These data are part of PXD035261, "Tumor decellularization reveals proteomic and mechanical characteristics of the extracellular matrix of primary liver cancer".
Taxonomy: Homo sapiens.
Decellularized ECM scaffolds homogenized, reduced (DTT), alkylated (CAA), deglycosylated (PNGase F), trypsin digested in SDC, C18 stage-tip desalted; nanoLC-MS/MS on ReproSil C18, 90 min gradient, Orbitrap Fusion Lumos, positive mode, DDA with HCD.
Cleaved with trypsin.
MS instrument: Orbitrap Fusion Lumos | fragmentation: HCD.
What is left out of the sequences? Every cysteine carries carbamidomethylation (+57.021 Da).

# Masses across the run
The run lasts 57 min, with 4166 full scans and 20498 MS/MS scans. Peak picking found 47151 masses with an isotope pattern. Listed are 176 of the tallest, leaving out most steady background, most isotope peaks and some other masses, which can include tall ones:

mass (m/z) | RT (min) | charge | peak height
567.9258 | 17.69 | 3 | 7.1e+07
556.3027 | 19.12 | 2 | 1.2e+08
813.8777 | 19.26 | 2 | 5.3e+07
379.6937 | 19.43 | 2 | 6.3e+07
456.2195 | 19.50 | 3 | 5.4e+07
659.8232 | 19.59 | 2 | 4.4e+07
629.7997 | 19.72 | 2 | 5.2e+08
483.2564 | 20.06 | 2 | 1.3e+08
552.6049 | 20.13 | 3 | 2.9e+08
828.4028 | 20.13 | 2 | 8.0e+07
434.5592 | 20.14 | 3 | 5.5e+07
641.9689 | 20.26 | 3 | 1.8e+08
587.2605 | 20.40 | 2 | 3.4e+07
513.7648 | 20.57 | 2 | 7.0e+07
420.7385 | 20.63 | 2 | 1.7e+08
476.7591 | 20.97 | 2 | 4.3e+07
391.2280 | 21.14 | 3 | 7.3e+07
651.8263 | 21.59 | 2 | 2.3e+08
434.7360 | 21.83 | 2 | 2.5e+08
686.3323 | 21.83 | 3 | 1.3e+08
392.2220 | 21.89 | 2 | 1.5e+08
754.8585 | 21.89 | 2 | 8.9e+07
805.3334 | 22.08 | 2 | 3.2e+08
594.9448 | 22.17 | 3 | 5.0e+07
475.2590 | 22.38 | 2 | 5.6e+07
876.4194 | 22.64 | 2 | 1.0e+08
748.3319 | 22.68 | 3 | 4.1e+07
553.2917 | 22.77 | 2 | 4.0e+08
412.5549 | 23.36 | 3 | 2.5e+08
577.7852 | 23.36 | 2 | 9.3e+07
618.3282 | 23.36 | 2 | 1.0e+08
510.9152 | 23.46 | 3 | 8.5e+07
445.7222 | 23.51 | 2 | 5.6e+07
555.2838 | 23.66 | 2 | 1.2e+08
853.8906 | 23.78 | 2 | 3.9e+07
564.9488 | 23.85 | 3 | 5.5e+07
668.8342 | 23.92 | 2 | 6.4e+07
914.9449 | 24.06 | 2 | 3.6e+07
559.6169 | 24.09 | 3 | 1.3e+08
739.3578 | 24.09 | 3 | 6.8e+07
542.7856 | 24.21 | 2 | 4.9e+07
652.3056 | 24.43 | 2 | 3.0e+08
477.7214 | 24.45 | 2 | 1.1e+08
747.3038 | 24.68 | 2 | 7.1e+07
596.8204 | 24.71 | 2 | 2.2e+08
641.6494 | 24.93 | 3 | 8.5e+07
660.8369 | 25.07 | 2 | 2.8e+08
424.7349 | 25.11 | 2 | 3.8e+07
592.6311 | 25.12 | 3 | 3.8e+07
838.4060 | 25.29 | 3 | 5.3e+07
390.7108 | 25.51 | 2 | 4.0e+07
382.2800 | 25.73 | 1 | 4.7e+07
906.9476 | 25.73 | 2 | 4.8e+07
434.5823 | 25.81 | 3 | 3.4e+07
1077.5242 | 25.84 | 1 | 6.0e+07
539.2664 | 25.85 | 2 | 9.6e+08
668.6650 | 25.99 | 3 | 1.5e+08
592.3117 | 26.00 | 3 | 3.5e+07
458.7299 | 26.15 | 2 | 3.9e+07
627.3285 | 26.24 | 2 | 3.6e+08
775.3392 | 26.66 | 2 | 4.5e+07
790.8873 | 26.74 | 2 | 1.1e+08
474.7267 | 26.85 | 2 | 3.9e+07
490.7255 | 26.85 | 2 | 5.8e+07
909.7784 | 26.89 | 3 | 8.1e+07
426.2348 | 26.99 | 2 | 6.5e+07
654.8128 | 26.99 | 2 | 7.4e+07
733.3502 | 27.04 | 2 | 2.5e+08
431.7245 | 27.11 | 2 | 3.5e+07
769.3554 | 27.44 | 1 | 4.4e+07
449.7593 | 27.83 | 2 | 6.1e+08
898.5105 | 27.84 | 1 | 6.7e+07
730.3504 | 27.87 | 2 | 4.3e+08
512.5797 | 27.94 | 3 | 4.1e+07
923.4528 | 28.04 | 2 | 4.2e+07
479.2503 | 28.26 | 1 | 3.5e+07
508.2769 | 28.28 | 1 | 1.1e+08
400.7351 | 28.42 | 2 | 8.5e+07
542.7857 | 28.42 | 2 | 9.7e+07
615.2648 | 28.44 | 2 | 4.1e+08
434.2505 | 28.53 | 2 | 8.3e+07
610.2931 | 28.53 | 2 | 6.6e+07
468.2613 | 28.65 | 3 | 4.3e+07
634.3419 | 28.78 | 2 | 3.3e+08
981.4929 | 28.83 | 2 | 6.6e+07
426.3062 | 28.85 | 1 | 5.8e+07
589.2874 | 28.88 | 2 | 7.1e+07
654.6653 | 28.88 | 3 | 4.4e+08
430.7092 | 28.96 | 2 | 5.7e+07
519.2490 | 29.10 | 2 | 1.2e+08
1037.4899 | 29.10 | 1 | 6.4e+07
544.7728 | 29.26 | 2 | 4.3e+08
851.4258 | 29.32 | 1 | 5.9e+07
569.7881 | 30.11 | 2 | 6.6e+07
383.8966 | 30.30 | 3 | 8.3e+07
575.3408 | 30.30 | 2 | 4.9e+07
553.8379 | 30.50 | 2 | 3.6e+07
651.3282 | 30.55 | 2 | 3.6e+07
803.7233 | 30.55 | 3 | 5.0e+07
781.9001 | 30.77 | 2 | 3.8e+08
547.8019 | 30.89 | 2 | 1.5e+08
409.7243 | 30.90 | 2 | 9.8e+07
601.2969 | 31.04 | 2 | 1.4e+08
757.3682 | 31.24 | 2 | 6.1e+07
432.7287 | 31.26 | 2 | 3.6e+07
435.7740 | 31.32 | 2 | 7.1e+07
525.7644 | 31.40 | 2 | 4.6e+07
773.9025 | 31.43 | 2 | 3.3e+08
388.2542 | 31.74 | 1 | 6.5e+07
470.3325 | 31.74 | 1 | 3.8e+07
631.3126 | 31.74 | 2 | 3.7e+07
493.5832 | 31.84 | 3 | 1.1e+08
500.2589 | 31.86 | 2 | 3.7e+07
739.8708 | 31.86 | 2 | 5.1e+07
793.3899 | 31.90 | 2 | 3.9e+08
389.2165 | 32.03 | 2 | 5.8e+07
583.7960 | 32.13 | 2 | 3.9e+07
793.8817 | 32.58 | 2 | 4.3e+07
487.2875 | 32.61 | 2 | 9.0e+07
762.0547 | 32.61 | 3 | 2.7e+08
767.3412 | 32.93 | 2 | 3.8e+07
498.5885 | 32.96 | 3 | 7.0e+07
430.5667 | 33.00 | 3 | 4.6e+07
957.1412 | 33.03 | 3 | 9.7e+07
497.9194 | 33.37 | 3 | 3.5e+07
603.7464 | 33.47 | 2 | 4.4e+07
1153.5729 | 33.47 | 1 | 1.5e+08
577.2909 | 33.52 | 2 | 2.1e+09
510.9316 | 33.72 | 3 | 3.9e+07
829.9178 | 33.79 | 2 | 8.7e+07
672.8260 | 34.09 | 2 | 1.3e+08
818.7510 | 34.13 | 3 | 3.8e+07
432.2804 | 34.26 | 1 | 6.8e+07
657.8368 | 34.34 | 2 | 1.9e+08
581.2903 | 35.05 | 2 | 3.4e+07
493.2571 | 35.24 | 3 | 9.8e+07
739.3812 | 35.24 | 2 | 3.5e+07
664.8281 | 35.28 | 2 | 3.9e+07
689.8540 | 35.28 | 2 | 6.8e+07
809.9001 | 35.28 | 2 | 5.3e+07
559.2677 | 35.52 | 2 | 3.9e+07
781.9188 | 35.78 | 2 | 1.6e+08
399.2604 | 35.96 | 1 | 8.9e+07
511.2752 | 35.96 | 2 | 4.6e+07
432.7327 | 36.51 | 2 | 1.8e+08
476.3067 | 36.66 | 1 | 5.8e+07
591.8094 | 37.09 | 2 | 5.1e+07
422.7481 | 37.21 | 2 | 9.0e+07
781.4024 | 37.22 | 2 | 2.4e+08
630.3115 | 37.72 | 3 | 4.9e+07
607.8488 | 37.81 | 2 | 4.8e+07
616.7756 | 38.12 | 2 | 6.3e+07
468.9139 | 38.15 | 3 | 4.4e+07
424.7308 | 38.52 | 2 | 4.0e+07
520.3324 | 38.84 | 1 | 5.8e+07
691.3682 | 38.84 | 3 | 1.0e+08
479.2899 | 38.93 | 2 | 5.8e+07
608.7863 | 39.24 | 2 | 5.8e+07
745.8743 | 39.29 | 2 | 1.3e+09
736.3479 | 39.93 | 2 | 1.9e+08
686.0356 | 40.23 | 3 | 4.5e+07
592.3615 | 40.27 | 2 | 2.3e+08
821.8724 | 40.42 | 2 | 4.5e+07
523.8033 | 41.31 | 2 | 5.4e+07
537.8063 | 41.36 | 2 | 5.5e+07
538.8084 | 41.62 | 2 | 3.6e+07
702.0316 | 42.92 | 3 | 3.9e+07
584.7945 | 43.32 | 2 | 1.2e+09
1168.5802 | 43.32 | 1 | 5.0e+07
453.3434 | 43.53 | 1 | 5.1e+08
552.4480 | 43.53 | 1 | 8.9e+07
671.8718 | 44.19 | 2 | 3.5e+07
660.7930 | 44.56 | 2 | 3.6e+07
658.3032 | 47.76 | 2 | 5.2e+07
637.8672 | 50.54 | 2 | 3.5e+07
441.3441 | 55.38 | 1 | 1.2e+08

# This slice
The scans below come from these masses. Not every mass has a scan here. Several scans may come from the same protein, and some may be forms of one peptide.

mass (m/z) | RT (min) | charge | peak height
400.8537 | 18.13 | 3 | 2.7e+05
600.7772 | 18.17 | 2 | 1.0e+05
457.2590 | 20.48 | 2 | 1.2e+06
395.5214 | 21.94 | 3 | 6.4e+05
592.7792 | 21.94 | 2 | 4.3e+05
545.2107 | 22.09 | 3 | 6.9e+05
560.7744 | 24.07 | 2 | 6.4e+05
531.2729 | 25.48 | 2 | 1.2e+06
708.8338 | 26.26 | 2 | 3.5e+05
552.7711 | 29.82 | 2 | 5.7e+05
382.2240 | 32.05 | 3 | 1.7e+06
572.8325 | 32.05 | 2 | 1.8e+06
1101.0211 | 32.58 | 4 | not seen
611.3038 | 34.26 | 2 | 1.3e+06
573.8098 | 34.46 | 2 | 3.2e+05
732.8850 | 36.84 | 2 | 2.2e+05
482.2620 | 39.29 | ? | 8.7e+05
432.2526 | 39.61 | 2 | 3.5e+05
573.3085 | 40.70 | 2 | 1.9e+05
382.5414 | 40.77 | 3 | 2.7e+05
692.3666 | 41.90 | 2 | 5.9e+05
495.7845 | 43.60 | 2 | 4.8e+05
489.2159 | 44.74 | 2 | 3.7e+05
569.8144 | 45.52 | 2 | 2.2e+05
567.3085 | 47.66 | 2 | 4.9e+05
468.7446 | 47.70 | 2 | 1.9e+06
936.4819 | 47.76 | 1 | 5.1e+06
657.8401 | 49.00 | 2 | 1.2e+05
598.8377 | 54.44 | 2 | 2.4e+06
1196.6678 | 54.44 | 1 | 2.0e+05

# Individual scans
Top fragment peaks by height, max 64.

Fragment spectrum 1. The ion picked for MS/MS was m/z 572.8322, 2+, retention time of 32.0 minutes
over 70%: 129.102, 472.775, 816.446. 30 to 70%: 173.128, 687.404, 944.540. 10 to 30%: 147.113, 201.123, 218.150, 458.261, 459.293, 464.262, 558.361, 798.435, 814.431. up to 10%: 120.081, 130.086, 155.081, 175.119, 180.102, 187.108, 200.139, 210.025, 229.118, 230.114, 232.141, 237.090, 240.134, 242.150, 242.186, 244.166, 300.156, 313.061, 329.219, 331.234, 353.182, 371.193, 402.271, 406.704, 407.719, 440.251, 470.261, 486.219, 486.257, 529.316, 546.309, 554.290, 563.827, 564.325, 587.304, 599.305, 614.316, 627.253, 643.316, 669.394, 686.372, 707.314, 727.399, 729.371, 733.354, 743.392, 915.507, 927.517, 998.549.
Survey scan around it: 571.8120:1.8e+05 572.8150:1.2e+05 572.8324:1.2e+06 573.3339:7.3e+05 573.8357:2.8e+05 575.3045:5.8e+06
What each peak is:
147.11	y1 +K
218.15	y2 +A
331.23	y3 +L
402.27	y4 +A
459.29	y5 +G
558.36	y6 +V
687.40	y7 +E
816.45	y8 +E
944.54	y9 +K
472.78	y9++
529.32	y10++ +L
201.12	b2 +SL
329.22	b3 +K
458.26	b4 +E
587.30	b5 +E
686.37	b6 +V
743.39	b7 +G
814.43	b8 +A
407.72	b8++
927.52	b9 +L
464.26	b9++
998.55	b10 +A
129.10	y1-H2O
130.09	y1-NH3
200.14	y2-H2O
669.39	y7-H2O
798.44	y8-H2O
440.25	b4-H2O
173.13	a2
563.83	parent-H2O++
229.12	int EV
242.15	int GAL
242.19	int LK
486.26	int KEEV
564.33	parent-H2O++ M+1
Top hit: SLKEEVGALAK
Certainty: almost certain, 99%
Protein: Phenylalanine-4-hydroxylase (PAH, P00439)

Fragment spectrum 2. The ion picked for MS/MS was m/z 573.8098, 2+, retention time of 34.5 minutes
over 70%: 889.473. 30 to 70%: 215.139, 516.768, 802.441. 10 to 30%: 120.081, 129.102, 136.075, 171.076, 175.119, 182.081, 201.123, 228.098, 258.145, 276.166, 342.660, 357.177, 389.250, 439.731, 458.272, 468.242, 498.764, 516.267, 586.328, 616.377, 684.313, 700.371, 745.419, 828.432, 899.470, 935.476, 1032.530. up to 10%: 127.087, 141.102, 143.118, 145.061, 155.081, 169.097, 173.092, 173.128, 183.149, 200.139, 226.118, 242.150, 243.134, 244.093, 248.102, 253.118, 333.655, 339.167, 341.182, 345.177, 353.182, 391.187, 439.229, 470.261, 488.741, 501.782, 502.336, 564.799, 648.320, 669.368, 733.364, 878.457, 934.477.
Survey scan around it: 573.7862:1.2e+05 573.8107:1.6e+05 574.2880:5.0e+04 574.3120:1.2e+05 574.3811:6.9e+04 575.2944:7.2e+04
What each peak is:
175.12	y1 +R
276.17	y2 +T
389.25	y3 +I
502.34	y4 +L
616.38	y5 +N
745.42	y6 +E
802.44	y7 +G
889.47	y8 +S
501.78	y9++ +L
145.06	b2 +SG
258.15	b3 +L
345.18	b4 +S
564.80	parent-H2O++
339.17	int ENL-H2O
357.18	int ENL
470.26	int ENLI
Top hit: SGLSGENLITR
Certainty: almost certain, 99%
Protein: HBS1-like protein (HBS1L, Q9Y450)

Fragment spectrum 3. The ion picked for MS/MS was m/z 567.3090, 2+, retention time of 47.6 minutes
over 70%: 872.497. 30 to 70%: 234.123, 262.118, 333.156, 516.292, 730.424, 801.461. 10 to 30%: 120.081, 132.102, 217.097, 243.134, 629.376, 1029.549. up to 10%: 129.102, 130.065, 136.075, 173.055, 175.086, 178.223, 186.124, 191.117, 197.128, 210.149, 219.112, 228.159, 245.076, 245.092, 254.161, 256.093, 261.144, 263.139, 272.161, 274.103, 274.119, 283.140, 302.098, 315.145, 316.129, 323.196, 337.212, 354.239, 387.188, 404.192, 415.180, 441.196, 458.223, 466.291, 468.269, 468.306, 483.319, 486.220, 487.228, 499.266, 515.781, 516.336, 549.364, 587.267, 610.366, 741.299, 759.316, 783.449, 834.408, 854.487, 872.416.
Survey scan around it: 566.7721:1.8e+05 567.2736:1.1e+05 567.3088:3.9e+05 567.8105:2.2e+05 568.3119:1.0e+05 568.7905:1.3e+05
What each peak is:
263.14	y2 +PF
516.29	y4 +PR
629.38	y5 +I
730.42	y6 +T
801.46	y7 +A
872.50	y8 +A
262.12	b2 +NF
333.16	b3 +A
404.19	b4 +A
499.27	y4-NH3
783.45	y7-H2O
854.49	y8-H2O
245.09	b2-NH3
315.15	b3-H2O
316.13	b3-NH3
487.23	b5-H2O
234.12	a2
191.12	int FA-CO
219.11	int FA
254.16	int PR
120.08	imm F
Top hit: NFAATIPRPF
Certainty: almost certain, 99%
Protein: Phenylalanine-4-hydroxylase (PAH, P00439)

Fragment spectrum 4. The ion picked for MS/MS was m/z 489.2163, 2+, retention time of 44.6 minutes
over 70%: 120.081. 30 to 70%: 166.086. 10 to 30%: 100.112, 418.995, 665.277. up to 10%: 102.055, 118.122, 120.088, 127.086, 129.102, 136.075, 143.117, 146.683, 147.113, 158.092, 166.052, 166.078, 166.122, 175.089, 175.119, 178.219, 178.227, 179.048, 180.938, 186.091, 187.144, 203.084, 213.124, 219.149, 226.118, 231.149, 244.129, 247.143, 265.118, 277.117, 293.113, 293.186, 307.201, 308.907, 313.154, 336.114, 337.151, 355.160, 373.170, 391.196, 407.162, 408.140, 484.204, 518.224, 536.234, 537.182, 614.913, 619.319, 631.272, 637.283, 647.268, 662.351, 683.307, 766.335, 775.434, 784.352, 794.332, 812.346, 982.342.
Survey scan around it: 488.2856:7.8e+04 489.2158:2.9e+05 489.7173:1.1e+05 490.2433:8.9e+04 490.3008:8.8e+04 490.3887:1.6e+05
What each peak is:
166.09	y1 +F
313.15	y2 +F
244.13	b2 +KD
373.17	b3 +E
536.23	b4 +Y
665.28	b5 +E
812.35	b6 +F
226.12	b2-H2O
355.16	b3-H2O
518.22	b4-H2O
647.27	b5-H2O
794.33	b6-H2O
637.28	a5
784.35	a6
265.12	int EY-CO
277.12	int EF
293.11	int EY
408.14	int DEY
537.18	int DEYE
102.06	imm E
120.08	imm F
136.08	imm Y
Top hit: KDEYEFF
Certainty: highly likely, 95%
Protein: Phenylalanine-4-hydroxylase (PAH, P00439)

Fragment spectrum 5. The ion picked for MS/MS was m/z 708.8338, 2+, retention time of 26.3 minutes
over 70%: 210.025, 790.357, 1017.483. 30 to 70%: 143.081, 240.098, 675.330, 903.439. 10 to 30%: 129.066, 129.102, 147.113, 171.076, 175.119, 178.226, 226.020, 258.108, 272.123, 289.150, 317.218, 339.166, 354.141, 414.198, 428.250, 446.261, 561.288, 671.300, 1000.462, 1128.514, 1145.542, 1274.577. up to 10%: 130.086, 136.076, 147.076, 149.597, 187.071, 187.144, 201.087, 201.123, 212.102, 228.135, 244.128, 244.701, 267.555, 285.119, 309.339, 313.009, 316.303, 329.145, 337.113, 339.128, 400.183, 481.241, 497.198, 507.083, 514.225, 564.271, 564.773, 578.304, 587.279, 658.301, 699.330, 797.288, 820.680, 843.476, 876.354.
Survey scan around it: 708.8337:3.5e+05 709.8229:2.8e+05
What each peak is:
147.11	y1 +K
317.22	y3 +GL
446.26	y4 +E
561.29	y5 +D
675.33	y6 +N
790.36	y7 +D
903.44	y8 +L
1017.48	y9 +N
1145.54	y10 +Q
1274.58	y11 +E
143.08	b2 +AA
272.12	b3 +E
400.18	b4 +Q
514.23	b5 +N
129.10	y1-H2O
130.09	y1-NH3
428.25	y4-H2O
658.30	y6-NH3
1000.46	y9-NH3
1128.51	y10-NH3
564.27	y10-H2O++
497.20	b5-NH3
244.13	a3
187.07	int EG
201.09	int AE
228.14	int NL
240.10	int EQ-H2O
258.11	int EQ
329.15	int AEQ
564.77	y10-H2O++ M+1
Top hit: AAEQNLDNDEGLK
Certainty: almost certain, 99%
Protein: Programmed cell death 6-interacting protein (PDCD6IP, Q8WUM4)

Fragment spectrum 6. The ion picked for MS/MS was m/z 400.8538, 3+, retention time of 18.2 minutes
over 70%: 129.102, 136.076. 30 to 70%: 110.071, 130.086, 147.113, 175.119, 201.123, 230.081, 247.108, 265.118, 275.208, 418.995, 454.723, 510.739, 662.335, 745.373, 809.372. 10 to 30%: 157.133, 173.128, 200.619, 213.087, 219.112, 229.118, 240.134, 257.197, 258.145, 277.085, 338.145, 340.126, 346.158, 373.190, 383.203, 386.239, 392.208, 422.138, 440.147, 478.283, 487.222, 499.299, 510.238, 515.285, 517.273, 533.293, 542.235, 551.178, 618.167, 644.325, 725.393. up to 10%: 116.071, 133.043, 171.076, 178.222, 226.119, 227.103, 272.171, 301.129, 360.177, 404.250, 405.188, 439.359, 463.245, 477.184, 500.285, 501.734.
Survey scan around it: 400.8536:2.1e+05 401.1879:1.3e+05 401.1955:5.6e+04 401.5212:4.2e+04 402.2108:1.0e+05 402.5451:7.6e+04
What each peak is:
147.11	y1 +K
275.21	y2 +K
404.25	y3 +E
533.29	y4 +E
662.34	y5 +E
809.37	y6 +M(ox)
405.19	y6++
229.12	b2 +VE
129.10	y1-H2O
130.09	y1-NH3
257.20	y2-H2O
386.24	y3-H2O
515.29	y4-H2O
258.15	y4-H2O++
644.33	y5-H2O
745.37	y6-CH4SO
373.19	y6-CH4SO++
542.24	y8-H2O++
201.12	a2
422.14	int EYM(ox)-H2O
440.15	int EYM(ox)
136.08	imm Y
Top hit: VEYM(ox)EEEKK
Certainty: almost certain, 99%
Protein: Phenylalanine-4-hydroxylase (PAH, P00439)

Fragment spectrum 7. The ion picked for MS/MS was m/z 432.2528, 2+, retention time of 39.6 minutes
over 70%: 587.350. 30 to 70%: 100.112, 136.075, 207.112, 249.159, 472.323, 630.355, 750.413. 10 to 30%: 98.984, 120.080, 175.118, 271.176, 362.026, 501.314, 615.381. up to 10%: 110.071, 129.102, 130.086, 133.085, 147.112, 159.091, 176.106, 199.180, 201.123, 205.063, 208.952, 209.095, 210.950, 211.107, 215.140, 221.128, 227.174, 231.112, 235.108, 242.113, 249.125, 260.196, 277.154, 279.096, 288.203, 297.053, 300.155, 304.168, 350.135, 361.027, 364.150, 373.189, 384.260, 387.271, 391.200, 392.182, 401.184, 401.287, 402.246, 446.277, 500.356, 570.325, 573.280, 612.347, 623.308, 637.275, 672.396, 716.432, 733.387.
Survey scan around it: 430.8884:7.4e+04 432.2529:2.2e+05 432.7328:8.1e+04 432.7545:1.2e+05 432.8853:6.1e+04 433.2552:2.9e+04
What each peak is:
175.12	y1 +R
288.20	y2 +L
401.29	y3 +L
472.32	y4 +A
587.35	y5 +D
750.41	y6 +Y
277.15	b2 +LY
392.18	b3 +D
271.18	y2-NH3
384.26	y3-NH3
570.33	y5-NH3
733.39	y6-NH3
249.16	a2
199.18	int LL-CO
227.17	int LL
279.10	int YD
300.16	int DAL
350.14	int YDA
136.08	imm Y
Top hit: LYDALLR
Certainty: almost certain, 99%
Protein: Glycogen [starch] synthase, liver (GYS2, P54840)

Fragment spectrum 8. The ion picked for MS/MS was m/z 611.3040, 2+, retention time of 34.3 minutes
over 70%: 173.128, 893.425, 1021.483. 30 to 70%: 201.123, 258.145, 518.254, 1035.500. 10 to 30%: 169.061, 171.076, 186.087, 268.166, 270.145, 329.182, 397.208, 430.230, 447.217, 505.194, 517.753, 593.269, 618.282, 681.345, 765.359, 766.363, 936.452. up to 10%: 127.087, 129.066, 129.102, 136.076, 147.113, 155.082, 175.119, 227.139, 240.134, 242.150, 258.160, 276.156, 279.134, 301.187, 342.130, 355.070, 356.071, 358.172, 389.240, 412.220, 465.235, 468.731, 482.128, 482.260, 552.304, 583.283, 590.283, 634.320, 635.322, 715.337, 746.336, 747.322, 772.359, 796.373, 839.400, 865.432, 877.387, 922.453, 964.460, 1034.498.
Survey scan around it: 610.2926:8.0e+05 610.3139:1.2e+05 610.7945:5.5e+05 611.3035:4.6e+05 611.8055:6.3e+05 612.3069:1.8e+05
What each peak is:
147.11	y1 +K
276.16	y2 +E
389.24	y3 +I
552.30	y4 +Y
681.35	y5 +E
796.37	y6 +D
893.43	y7 +P
447.22	y7++
964.46	y8 +A
1021.48	y9 +G
201.12	b2 +SL
258.15	b3 +G
329.18	b4 +A
129.10	y1-H2O
240.13	b3-H2O
173.13	a2
301.19	a4
129.07	int GA
242.15	int LGA
342.13	int PDE
505.19	int PDEY
618.28	int PDEYI
747.32	int PDEYIE
136.08	imm Y
Top hit: SLGAPDEYIEK
Certainty: almost certain, 99%
Protein: Phenylalanine-4-hydroxylase (PAH, P00439)

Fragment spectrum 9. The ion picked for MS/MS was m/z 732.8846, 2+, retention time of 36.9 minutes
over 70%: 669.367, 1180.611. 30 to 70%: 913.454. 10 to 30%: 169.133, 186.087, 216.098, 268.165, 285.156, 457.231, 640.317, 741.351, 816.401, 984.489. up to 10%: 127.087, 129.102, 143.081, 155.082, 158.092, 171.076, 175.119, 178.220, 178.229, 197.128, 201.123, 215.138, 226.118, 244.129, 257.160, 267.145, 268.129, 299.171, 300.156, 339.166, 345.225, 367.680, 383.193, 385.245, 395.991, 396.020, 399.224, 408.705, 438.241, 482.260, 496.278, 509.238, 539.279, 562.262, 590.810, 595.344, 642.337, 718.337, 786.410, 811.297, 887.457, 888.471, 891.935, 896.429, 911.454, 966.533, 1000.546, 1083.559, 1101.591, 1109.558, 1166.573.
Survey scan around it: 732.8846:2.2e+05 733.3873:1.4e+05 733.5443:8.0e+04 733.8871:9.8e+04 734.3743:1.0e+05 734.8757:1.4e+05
What each peak is:
175.12	y1 +R
345.23	y3 +VA
816.40	y7
408.71	y7++
913.45	y8 +P
457.23	y8++
984.49	y9 +A
1083.56	y10 +V
1180.61	y11 +P
590.81	y11++
186.09	b2 +NA
285.16	b3 +V
896.43	y8-NH3
267.15	b3-H2O
268.13	b3-NH3
158.09	a2
257.16	a3
169.13	int VP-CO
197.13	int VP
268.17	int AVP
Top hit: NAVPVAPPVCDVAR
Certainty: almost certain, 99%
Protein: Molybdenum cofactor sulfurase (MOCOS, Q96EN8)

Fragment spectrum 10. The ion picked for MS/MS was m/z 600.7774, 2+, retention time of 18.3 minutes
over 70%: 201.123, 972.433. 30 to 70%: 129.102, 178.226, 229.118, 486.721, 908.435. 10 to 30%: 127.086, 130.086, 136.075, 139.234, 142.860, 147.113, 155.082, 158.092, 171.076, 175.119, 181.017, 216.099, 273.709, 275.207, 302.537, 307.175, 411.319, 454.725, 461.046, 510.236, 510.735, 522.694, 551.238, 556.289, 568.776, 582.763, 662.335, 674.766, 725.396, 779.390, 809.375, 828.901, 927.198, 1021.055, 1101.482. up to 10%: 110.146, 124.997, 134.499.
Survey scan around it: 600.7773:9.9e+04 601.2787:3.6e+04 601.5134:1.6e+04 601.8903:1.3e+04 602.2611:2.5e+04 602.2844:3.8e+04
Same neutral mass as scan 6, at another charge and at about the same time. The peaks in common include that scan's b2, y1, y2, y5 and y6.
What each peak is:
147.11	y1 +K
275.21	y2 +K
662.34	y5 +EEE
809.38	y6 +M(ox)
972.43	y7 +Y
486.72	y7++
1101.48	y8 +E
551.24	y8++
229.12	b2 +VE
129.10	y1-H2O
130.09	y1-NH3
908.44	y7-CH4SO
201.12	a2
568.78	parent-CH4SO++
136.08	imm Y
Top hit: VEYM(ox)EEEKK
Certainty: almost certain, 99%
Protein: Phenylalanine-4-hydroxylase (PAH, P00439)

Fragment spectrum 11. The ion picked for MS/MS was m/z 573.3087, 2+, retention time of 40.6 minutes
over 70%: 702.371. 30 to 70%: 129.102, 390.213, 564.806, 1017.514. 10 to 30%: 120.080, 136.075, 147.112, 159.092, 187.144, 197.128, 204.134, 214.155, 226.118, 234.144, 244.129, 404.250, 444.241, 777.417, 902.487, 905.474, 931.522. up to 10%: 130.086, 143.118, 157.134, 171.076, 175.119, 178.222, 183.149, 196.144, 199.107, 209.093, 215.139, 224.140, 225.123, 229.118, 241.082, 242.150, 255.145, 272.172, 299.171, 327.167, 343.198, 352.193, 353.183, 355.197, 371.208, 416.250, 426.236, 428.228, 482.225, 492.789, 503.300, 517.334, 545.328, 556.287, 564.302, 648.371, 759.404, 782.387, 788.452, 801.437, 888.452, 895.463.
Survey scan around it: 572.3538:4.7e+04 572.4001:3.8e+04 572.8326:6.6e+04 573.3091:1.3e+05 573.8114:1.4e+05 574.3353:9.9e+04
What each peak is:
175.12	y1 +R
272.17	y2 +P
702.37	y5 +PWF
801.44	y6 +V
902.49	y7 +T
1017.51	y8 +D
244.13	b2 +KD
444.24	b4 +TV
255.15	y2-NH3
226.12	b2-H2O
327.17	b3-H2O
426.24	b4-H2O
416.25	a4
564.30	parent-H2O++
197.13	int VP
120.08	imm F
159.09	imm W
Top hit: KDTVPWFPR
Certainty: almost certain, 99%
Protein: Phenylalanine-4-hydroxylase (PAH, P00439)

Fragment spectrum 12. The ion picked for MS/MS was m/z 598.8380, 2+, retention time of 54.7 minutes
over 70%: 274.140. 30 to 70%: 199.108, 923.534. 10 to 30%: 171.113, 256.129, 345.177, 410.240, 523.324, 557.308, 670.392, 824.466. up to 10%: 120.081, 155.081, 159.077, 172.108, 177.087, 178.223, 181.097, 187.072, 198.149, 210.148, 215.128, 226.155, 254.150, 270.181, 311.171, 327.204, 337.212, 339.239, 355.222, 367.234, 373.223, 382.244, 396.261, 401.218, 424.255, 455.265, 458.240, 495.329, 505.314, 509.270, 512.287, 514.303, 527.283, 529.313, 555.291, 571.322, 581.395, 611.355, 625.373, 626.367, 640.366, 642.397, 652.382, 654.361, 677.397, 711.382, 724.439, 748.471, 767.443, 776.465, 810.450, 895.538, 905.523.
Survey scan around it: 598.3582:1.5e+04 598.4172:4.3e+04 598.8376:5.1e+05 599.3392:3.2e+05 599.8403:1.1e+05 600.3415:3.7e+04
What each peak is:
177.09	y2 +TG
274.14	y3 +P
527.28	y6 +PGV
640.37	y7 +L
401.22	b4
458.24	b5 +G
557.31	b6 +V
670.39	b7 +L
767.44	b8 +P
824.47	b9 +G
923.53	b10 +V
159.08	y2-H2O
256.13	y3-H2O
509.27	y6-H2O
652.38	b7-H2O
905.52	b10-H2O
373.22	a4
529.31	a6
642.40	a7
895.54	a10
155.08	int PG
171.11	int PT-CO
181.10	int PT-H2O
199.11	int PT
254.15	int PGV
270.18	int GVL
311.17	int PGVG
367.23	int GVLP
410.24	int PGVGV
523.32	int PGVGVL
120.08	imm F
Top hit: FPGVGVLPGVPTG
Certainty: almost certain, 99%
Protein: Elastin (ELN, P15502)

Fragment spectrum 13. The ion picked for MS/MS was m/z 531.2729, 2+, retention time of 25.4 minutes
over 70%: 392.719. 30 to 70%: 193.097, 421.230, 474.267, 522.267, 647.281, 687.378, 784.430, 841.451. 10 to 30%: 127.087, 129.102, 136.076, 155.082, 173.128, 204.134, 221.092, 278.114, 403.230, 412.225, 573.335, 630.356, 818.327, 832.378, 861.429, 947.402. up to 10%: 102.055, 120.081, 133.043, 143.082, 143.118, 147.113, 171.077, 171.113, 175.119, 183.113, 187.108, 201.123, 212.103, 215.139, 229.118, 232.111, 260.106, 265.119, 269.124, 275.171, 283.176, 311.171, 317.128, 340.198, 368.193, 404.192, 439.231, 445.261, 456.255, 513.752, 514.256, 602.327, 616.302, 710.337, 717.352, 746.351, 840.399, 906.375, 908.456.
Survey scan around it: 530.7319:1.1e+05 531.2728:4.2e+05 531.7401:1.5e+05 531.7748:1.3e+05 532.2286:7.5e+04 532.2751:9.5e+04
What each peak is:
147.11	y1 +K
204.13	y2 +G
275.17	y3 +A
403.23	y5 +GA
474.27	y6 +A
573.34	y7 +V
630.36	y8 +G
687.38	y9 +G
784.43	y10 +P
392.72	y10++
841.45	y11 +G
421.23	y11++
221.09	b2 +GY
278.11	b3 +G
129.10	y1-H2O
187.11	y2-NH3
260.11	b3-H2O
840.40	b11-H2O
193.10	a2
522.27	parent-H2O++
127.09	int GP-CO
143.08	int AA
143.12	int VA-CO
155.08	int GP
171.11	int VA
212.10	int GPG
269.12	int GPGG
311.17	int PGGV
439.23	int PGGVAG
136.08	imm Y
Top hit: GYGPGGVAGAAGK
Certainty: almost certain, 99%
Protein: Elastin (ELN, P15502)

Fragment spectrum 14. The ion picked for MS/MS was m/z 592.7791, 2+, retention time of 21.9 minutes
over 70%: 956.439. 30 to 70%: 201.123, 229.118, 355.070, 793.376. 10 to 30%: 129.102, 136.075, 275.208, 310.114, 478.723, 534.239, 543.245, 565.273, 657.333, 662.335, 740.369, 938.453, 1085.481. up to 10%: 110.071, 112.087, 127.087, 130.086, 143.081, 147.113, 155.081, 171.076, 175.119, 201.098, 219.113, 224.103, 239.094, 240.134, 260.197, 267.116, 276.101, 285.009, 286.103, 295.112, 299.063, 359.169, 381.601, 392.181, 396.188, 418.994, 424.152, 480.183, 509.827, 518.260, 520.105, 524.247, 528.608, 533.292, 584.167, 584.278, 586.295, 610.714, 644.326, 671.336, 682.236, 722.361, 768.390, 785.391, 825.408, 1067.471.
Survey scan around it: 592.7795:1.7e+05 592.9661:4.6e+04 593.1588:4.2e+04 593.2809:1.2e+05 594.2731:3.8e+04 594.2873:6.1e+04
Against scan 6, the neutral mass is about 16.00 Da lighter. Recurring here: that scan's b2, y1, y2, y4 and y5. Moved by the same mass: scan 6's y6 to 793.38.
What each peak is:
147.11	y1 +K
275.21	y2 +K
533.29	y4 +EE
662.34	y5 +E
793.38	y6 +M
956.44	y7 +Y
478.72	y7++
1085.48	y8 +E
543.25	y8++
229.12	b2 +VE
392.18	b3 +Y
129.10	y1-H2O
130.09	y1-NH3
644.33	y5-H2O
1067.47	y8-H2O
534.24	y8-H2O++
201.12	a2
267.12	int YM-CO
295.11	int YM
424.15	int EYM
136.08	imm Y
Top hit: VEYMEEEKK
Certainty: almost certain, 99%
Protein: Phenylalanine-4-hydroxylase (PAH, P00439)

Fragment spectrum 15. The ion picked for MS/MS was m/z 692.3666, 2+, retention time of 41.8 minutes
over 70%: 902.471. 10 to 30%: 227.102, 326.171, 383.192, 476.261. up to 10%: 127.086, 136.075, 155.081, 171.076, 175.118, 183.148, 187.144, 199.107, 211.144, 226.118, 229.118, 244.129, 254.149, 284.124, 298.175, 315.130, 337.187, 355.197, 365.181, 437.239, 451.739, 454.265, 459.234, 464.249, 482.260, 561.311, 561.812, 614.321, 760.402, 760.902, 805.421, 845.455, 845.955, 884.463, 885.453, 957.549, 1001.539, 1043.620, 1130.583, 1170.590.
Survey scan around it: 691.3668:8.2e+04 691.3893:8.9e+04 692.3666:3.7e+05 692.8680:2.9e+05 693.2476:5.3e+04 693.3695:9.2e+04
What each peak is:
175.12	y1 +R
476.26	y4 +PGF
805.42	y7 +LSE
902.47	y8 +P
451.74	y8++
1001.54	y9 +V
1130.58	y10 +Q(deam)
614.32	y11++ +P
254.15	b3 +VGP
383.19	b4 +Q(deam)
482.26	b5 +V
459.23	y4-NH3
884.46	y8-H2O
885.45	y8-NH3
365.18	b4-H2O
464.25	b5-H2O
355.20	a4
454.27	a5
127.09	int GP-CO
155.08	int GP
183.15	int PL-CO
199.11	int PQ(deam)-CO
211.14	int PL
227.10	int PQ(deam)
229.12	int Q(deam)V
284.12	int GPQ(deam)
298.18	int PLS
326.17	int PQ(deam)V
Top hit: VGPQ(deam)VPLSEPGFR
Certainty: almost certain, 99%
Protein: Epidermal growth factor receptor kinase substrate 8-like protein 2 (EPS8L2, Q9H6S3)

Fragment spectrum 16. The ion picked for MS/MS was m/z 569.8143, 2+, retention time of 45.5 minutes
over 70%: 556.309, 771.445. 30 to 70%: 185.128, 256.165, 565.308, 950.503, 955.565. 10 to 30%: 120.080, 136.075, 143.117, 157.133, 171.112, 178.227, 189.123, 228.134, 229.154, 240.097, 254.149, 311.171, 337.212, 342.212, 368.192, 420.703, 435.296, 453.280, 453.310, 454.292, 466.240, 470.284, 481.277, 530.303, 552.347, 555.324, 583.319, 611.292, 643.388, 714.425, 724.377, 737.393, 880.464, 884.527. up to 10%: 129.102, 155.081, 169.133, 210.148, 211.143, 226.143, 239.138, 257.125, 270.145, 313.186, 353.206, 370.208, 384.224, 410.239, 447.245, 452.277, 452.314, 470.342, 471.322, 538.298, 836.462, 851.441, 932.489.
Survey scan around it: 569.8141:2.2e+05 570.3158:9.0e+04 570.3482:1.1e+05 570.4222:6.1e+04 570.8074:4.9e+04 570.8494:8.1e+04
What each peak is:
189.12	y2 +LG
556.31	y7
257.13	b4
370.21	b5 +L
583.32	b8 +GGV
737.39	b10 +PG
836.46	b11 +V
950.50	b13 +GG
171.11	y2-H2O
228.13	y3-H2O
466.24	b7-H2O
565.31	b8-H2O
932.49	b13-H2O
342.21	a5
555.32	a8
254.15	int GVP
311.17	int GGVP
368.19	int PGVGG
481.28	int PGVGGL
Top hit: AGAGLGGVPGVGGLG
Certainty: highly likely, 90%
Protein: Elastin (ELN, P15502)

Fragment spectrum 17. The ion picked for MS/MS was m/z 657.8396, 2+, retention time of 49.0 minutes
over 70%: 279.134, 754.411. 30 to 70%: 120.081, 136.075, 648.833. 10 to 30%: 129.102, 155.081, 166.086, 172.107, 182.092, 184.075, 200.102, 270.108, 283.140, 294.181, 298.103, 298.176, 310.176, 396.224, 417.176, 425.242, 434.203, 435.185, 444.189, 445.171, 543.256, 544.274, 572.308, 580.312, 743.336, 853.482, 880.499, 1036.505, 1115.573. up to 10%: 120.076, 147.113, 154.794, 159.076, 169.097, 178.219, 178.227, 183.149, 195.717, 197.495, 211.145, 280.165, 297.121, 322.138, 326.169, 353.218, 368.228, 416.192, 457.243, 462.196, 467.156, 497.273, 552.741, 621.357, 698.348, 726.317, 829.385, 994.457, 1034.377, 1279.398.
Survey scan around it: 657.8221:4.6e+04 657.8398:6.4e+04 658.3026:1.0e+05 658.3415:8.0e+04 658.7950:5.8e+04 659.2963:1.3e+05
What each peak is:
147.11	y1 +K
310.18	y2 +Y
457.24	y3 +F
544.27	y4 +S
754.41	y6 +PI
853.48	y7 +V
1115.57	y9 +DF
200.10	b2 +QA
462.20	b4 +DF
129.10	y1-H2O
182.09	b2-H2O
297.12	b3-H2O
298.10	b3-NH3
444.19	b4-H2O
445.17	b4-NH3
543.26	b5-H2O
172.11	a2
434.20	a4
648.83	parent-H2O++
183.15	int PI-CO
211.15	int PI
280.17	int PIS-H2O
298.18	int PIS
120.08	imm F
136.08	imm Y
Top hit: QADFVPISFYK
Certainty: almost certain, 99%
Protein: Molybdenum cofactor sulfurase (MOCOS, Q96EN8)

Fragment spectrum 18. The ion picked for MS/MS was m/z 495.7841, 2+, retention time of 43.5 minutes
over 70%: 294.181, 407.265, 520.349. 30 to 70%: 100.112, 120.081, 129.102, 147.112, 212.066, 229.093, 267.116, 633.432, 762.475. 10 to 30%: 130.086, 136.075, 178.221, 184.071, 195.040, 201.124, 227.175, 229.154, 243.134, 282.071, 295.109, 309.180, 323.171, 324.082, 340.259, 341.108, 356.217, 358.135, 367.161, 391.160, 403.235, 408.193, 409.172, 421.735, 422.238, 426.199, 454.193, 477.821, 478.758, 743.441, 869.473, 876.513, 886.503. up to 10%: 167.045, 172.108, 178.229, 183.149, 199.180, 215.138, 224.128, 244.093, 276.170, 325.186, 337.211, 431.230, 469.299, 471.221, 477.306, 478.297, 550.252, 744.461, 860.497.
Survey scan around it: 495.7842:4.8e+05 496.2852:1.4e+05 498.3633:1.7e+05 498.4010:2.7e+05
What each peak is:
147.11	y1 +K
294.18	y2 +F
407.27	y3 +L
520.35	y4 +I
633.43	y5 +I
762.48	y6 +E
876.51	y7 +N
229.09	b2 +NN
358.14	b3 +E
471.22	b4 +I
129.10	y1-H2O
130.09	y1-NH3
276.17	y2-H2O
744.46	y6-H2O
212.07	b2-NH3
341.11	b3-NH3
454.19	b4-NH3
199.18	int II-CO
215.14	int EI-CO
227.18	int II
243.13	int EI
244.09	int NE
340.26	int IIL
356.22	int EII
469.30	int EIIL
120.08	imm F
Top hit: NNEIILFK
Certainty: almost certain, 99%
Protein: Flavin-containing monooxygenase 3 (FMO3, P31513)

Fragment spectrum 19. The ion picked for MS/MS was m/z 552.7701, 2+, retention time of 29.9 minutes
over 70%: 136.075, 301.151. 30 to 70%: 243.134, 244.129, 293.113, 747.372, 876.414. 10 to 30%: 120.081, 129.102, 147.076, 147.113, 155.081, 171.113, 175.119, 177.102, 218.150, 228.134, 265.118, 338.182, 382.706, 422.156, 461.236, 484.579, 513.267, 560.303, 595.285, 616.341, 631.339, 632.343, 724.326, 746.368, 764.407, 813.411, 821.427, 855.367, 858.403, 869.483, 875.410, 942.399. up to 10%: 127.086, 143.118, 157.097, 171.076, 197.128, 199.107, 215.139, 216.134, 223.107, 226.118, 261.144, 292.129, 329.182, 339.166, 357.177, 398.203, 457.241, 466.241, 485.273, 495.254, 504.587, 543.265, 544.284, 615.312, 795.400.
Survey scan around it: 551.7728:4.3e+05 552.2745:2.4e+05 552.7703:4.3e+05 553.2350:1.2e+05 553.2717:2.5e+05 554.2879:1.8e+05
What each peak is:
147.08	y1 +Q
244.13	y2 +P
301.15	y3 +G
457.24	y5 +GV
615.31	y7 +GT
813.41	y9 +PT
292.13	b3 +AGY
226.12	y2-H2O
795.40	y9-H2O
357.18	int PTGT
513.27	int PTGTGV
136.08	imm Y
Top hit: AGYPTGTGVGPQ
Certainty: almost certain, 99%
Protein: Elastin (ELN, P15502)

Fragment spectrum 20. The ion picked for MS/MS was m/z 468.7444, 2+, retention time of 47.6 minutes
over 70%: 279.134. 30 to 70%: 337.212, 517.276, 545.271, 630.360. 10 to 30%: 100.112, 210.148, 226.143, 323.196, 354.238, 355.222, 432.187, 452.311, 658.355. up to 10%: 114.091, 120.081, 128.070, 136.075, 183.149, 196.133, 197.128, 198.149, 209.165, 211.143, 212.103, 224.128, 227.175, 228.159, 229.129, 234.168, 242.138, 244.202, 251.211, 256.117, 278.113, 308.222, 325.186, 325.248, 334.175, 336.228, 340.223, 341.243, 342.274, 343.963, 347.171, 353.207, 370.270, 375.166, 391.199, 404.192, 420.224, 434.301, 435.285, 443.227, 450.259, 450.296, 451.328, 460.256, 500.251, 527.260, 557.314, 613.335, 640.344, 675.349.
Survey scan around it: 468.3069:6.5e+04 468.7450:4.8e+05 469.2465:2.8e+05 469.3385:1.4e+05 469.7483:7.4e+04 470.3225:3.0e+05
What each peak is:
279.13	y2 +PY
211.14	b2 +LP
325.19	b4 +GG
545.27	b6 +YG
658.36	b7 +L
527.26	b6-H2O
640.34	b7-H2O
183.15	a2
517.28	a6
630.36	a7
212.10	int PGG
278.11	int GGY
334.18	int YGL
375.17	int PGGY
391.20	int GYGL
432.19	int PGGYG
136.08	imm Y
Top hit: LPGGYGLPY
Certainty: highly likely, 95%
Protein: Elastin (ELN, P15502)

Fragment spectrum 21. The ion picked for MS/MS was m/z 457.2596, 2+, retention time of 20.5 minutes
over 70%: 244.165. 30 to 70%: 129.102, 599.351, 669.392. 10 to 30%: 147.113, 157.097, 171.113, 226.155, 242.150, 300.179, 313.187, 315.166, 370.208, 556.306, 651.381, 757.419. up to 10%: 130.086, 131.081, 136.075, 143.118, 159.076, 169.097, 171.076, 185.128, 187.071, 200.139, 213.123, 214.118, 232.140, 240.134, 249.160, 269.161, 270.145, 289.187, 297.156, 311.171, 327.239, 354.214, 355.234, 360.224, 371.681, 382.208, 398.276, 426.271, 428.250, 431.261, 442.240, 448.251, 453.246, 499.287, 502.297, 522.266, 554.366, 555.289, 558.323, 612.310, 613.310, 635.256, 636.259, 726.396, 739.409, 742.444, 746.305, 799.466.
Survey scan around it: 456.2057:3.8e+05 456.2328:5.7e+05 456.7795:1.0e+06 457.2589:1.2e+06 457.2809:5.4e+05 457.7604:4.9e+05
What each peak is:
147.11	y1 +K
289.19	y3 +AA
360.22	y4 +A
431.26	y5 +A
502.30	y6 +A
599.35	y7 +P
300.18	y7++
757.42	y9 +GT
157.10	b2 +GV
214.12	b3 +G
315.17	b4 +T
130.09	y1-NH3
200.14	y2-H2O
739.41	y9-H2O
370.21	y9-H2O++
297.16	b4-H2O
129.10	a2
448.25	parent-H2O++
240.13	int PAA
270.15	int TPA
311.17	int PAAA
382.21	int PAAAA
453.25	int PAAAAA
Top hit: GVGTPAAAAAK
Certainty: almost certain, 99%
Protein: Elastin (ELN, P15502)

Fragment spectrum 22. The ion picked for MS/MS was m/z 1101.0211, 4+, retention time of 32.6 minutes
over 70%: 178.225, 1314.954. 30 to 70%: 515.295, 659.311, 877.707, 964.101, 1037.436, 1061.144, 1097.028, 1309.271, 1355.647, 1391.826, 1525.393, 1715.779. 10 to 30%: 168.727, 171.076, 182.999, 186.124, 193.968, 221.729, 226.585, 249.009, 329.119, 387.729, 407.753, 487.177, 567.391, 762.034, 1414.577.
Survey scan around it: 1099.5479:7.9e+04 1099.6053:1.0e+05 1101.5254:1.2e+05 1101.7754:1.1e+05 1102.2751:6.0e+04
What each peak is: no ion series assigned
Top hit: no confident match

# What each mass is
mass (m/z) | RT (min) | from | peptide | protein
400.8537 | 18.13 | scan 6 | VEYM(ox)EEEKK | PAH
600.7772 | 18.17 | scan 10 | VEYM(ox)EEEKK | PAH
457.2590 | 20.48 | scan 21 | GVGTPAAAAAK | ELN
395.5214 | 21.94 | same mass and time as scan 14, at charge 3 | VEYMEEEKK | PAH
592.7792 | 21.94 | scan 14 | VEYMEEEKK | PAH
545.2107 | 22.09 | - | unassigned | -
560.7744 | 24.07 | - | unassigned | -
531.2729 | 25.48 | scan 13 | GYGPGGVAGAAGK | ELN
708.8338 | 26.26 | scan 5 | AAEQNLDNDEGLK | PDCD6IP
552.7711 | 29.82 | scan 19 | AGYPTGTGVGPQ | ELN
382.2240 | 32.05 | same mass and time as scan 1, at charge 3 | SLKEEVGALAK | PAH
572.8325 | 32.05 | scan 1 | SLKEEVGALAK | PAH
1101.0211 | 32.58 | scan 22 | unassigned | -
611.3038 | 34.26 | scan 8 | SLGAPDEYIEK | PAH
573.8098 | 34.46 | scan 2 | SGLSGENLITR | HBS1L
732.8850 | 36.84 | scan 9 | NAVPVAPPVCDVAR | MOCOS
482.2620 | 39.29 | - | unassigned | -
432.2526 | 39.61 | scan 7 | LYDALLR | GYS2
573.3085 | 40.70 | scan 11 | KDTVPWFPR | PAH
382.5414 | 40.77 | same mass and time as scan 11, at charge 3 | KDTVPWFPR | PAH
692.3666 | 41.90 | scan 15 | VGPQ(deam)VPLSEPGFR | EPS8L2
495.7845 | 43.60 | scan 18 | NNEIILFK | FMO3
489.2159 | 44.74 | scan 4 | KDEYEFF | PAH
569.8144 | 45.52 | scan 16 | AGAGLGGVPGVGGLG | ELN
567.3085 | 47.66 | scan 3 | NFAATIPRPF | PAH
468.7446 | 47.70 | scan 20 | LPGGYGLPY | ELN
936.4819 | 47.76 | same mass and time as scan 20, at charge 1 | LPGGYGLPY | ELN
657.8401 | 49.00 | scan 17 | QADFVPISFYK | MOCOS
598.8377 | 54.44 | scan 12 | FPGVGVLPGVPTG | ELN
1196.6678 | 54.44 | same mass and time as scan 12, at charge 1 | FPGVGVLPGVPTG | ELN

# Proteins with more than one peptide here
- Scans 1, 3, 4, 6, 8, 10, 11 and 14: 6 peptides of Phenylalanine-4-hydroxylase (PAH, P00439). These scans cover residues 40-50, 74-80, 115-123, 177-185, 310-320 and 401-410 of its 452 residues.
- Scans 9 and 17: 2 peptides of Molybdenum cofactor sulfurase (MOCOS, Q96EN8). These scans cover residues 254-264 and 549-562 of its 888 residues.
- Scans 12, 13, 16, 19, 20 and 21: 6 peptides of Elastin (ELN, P15502). These scans cover residues 108-122, 160-172, 213-221, 229-253 and 482-492 of its 786 residues.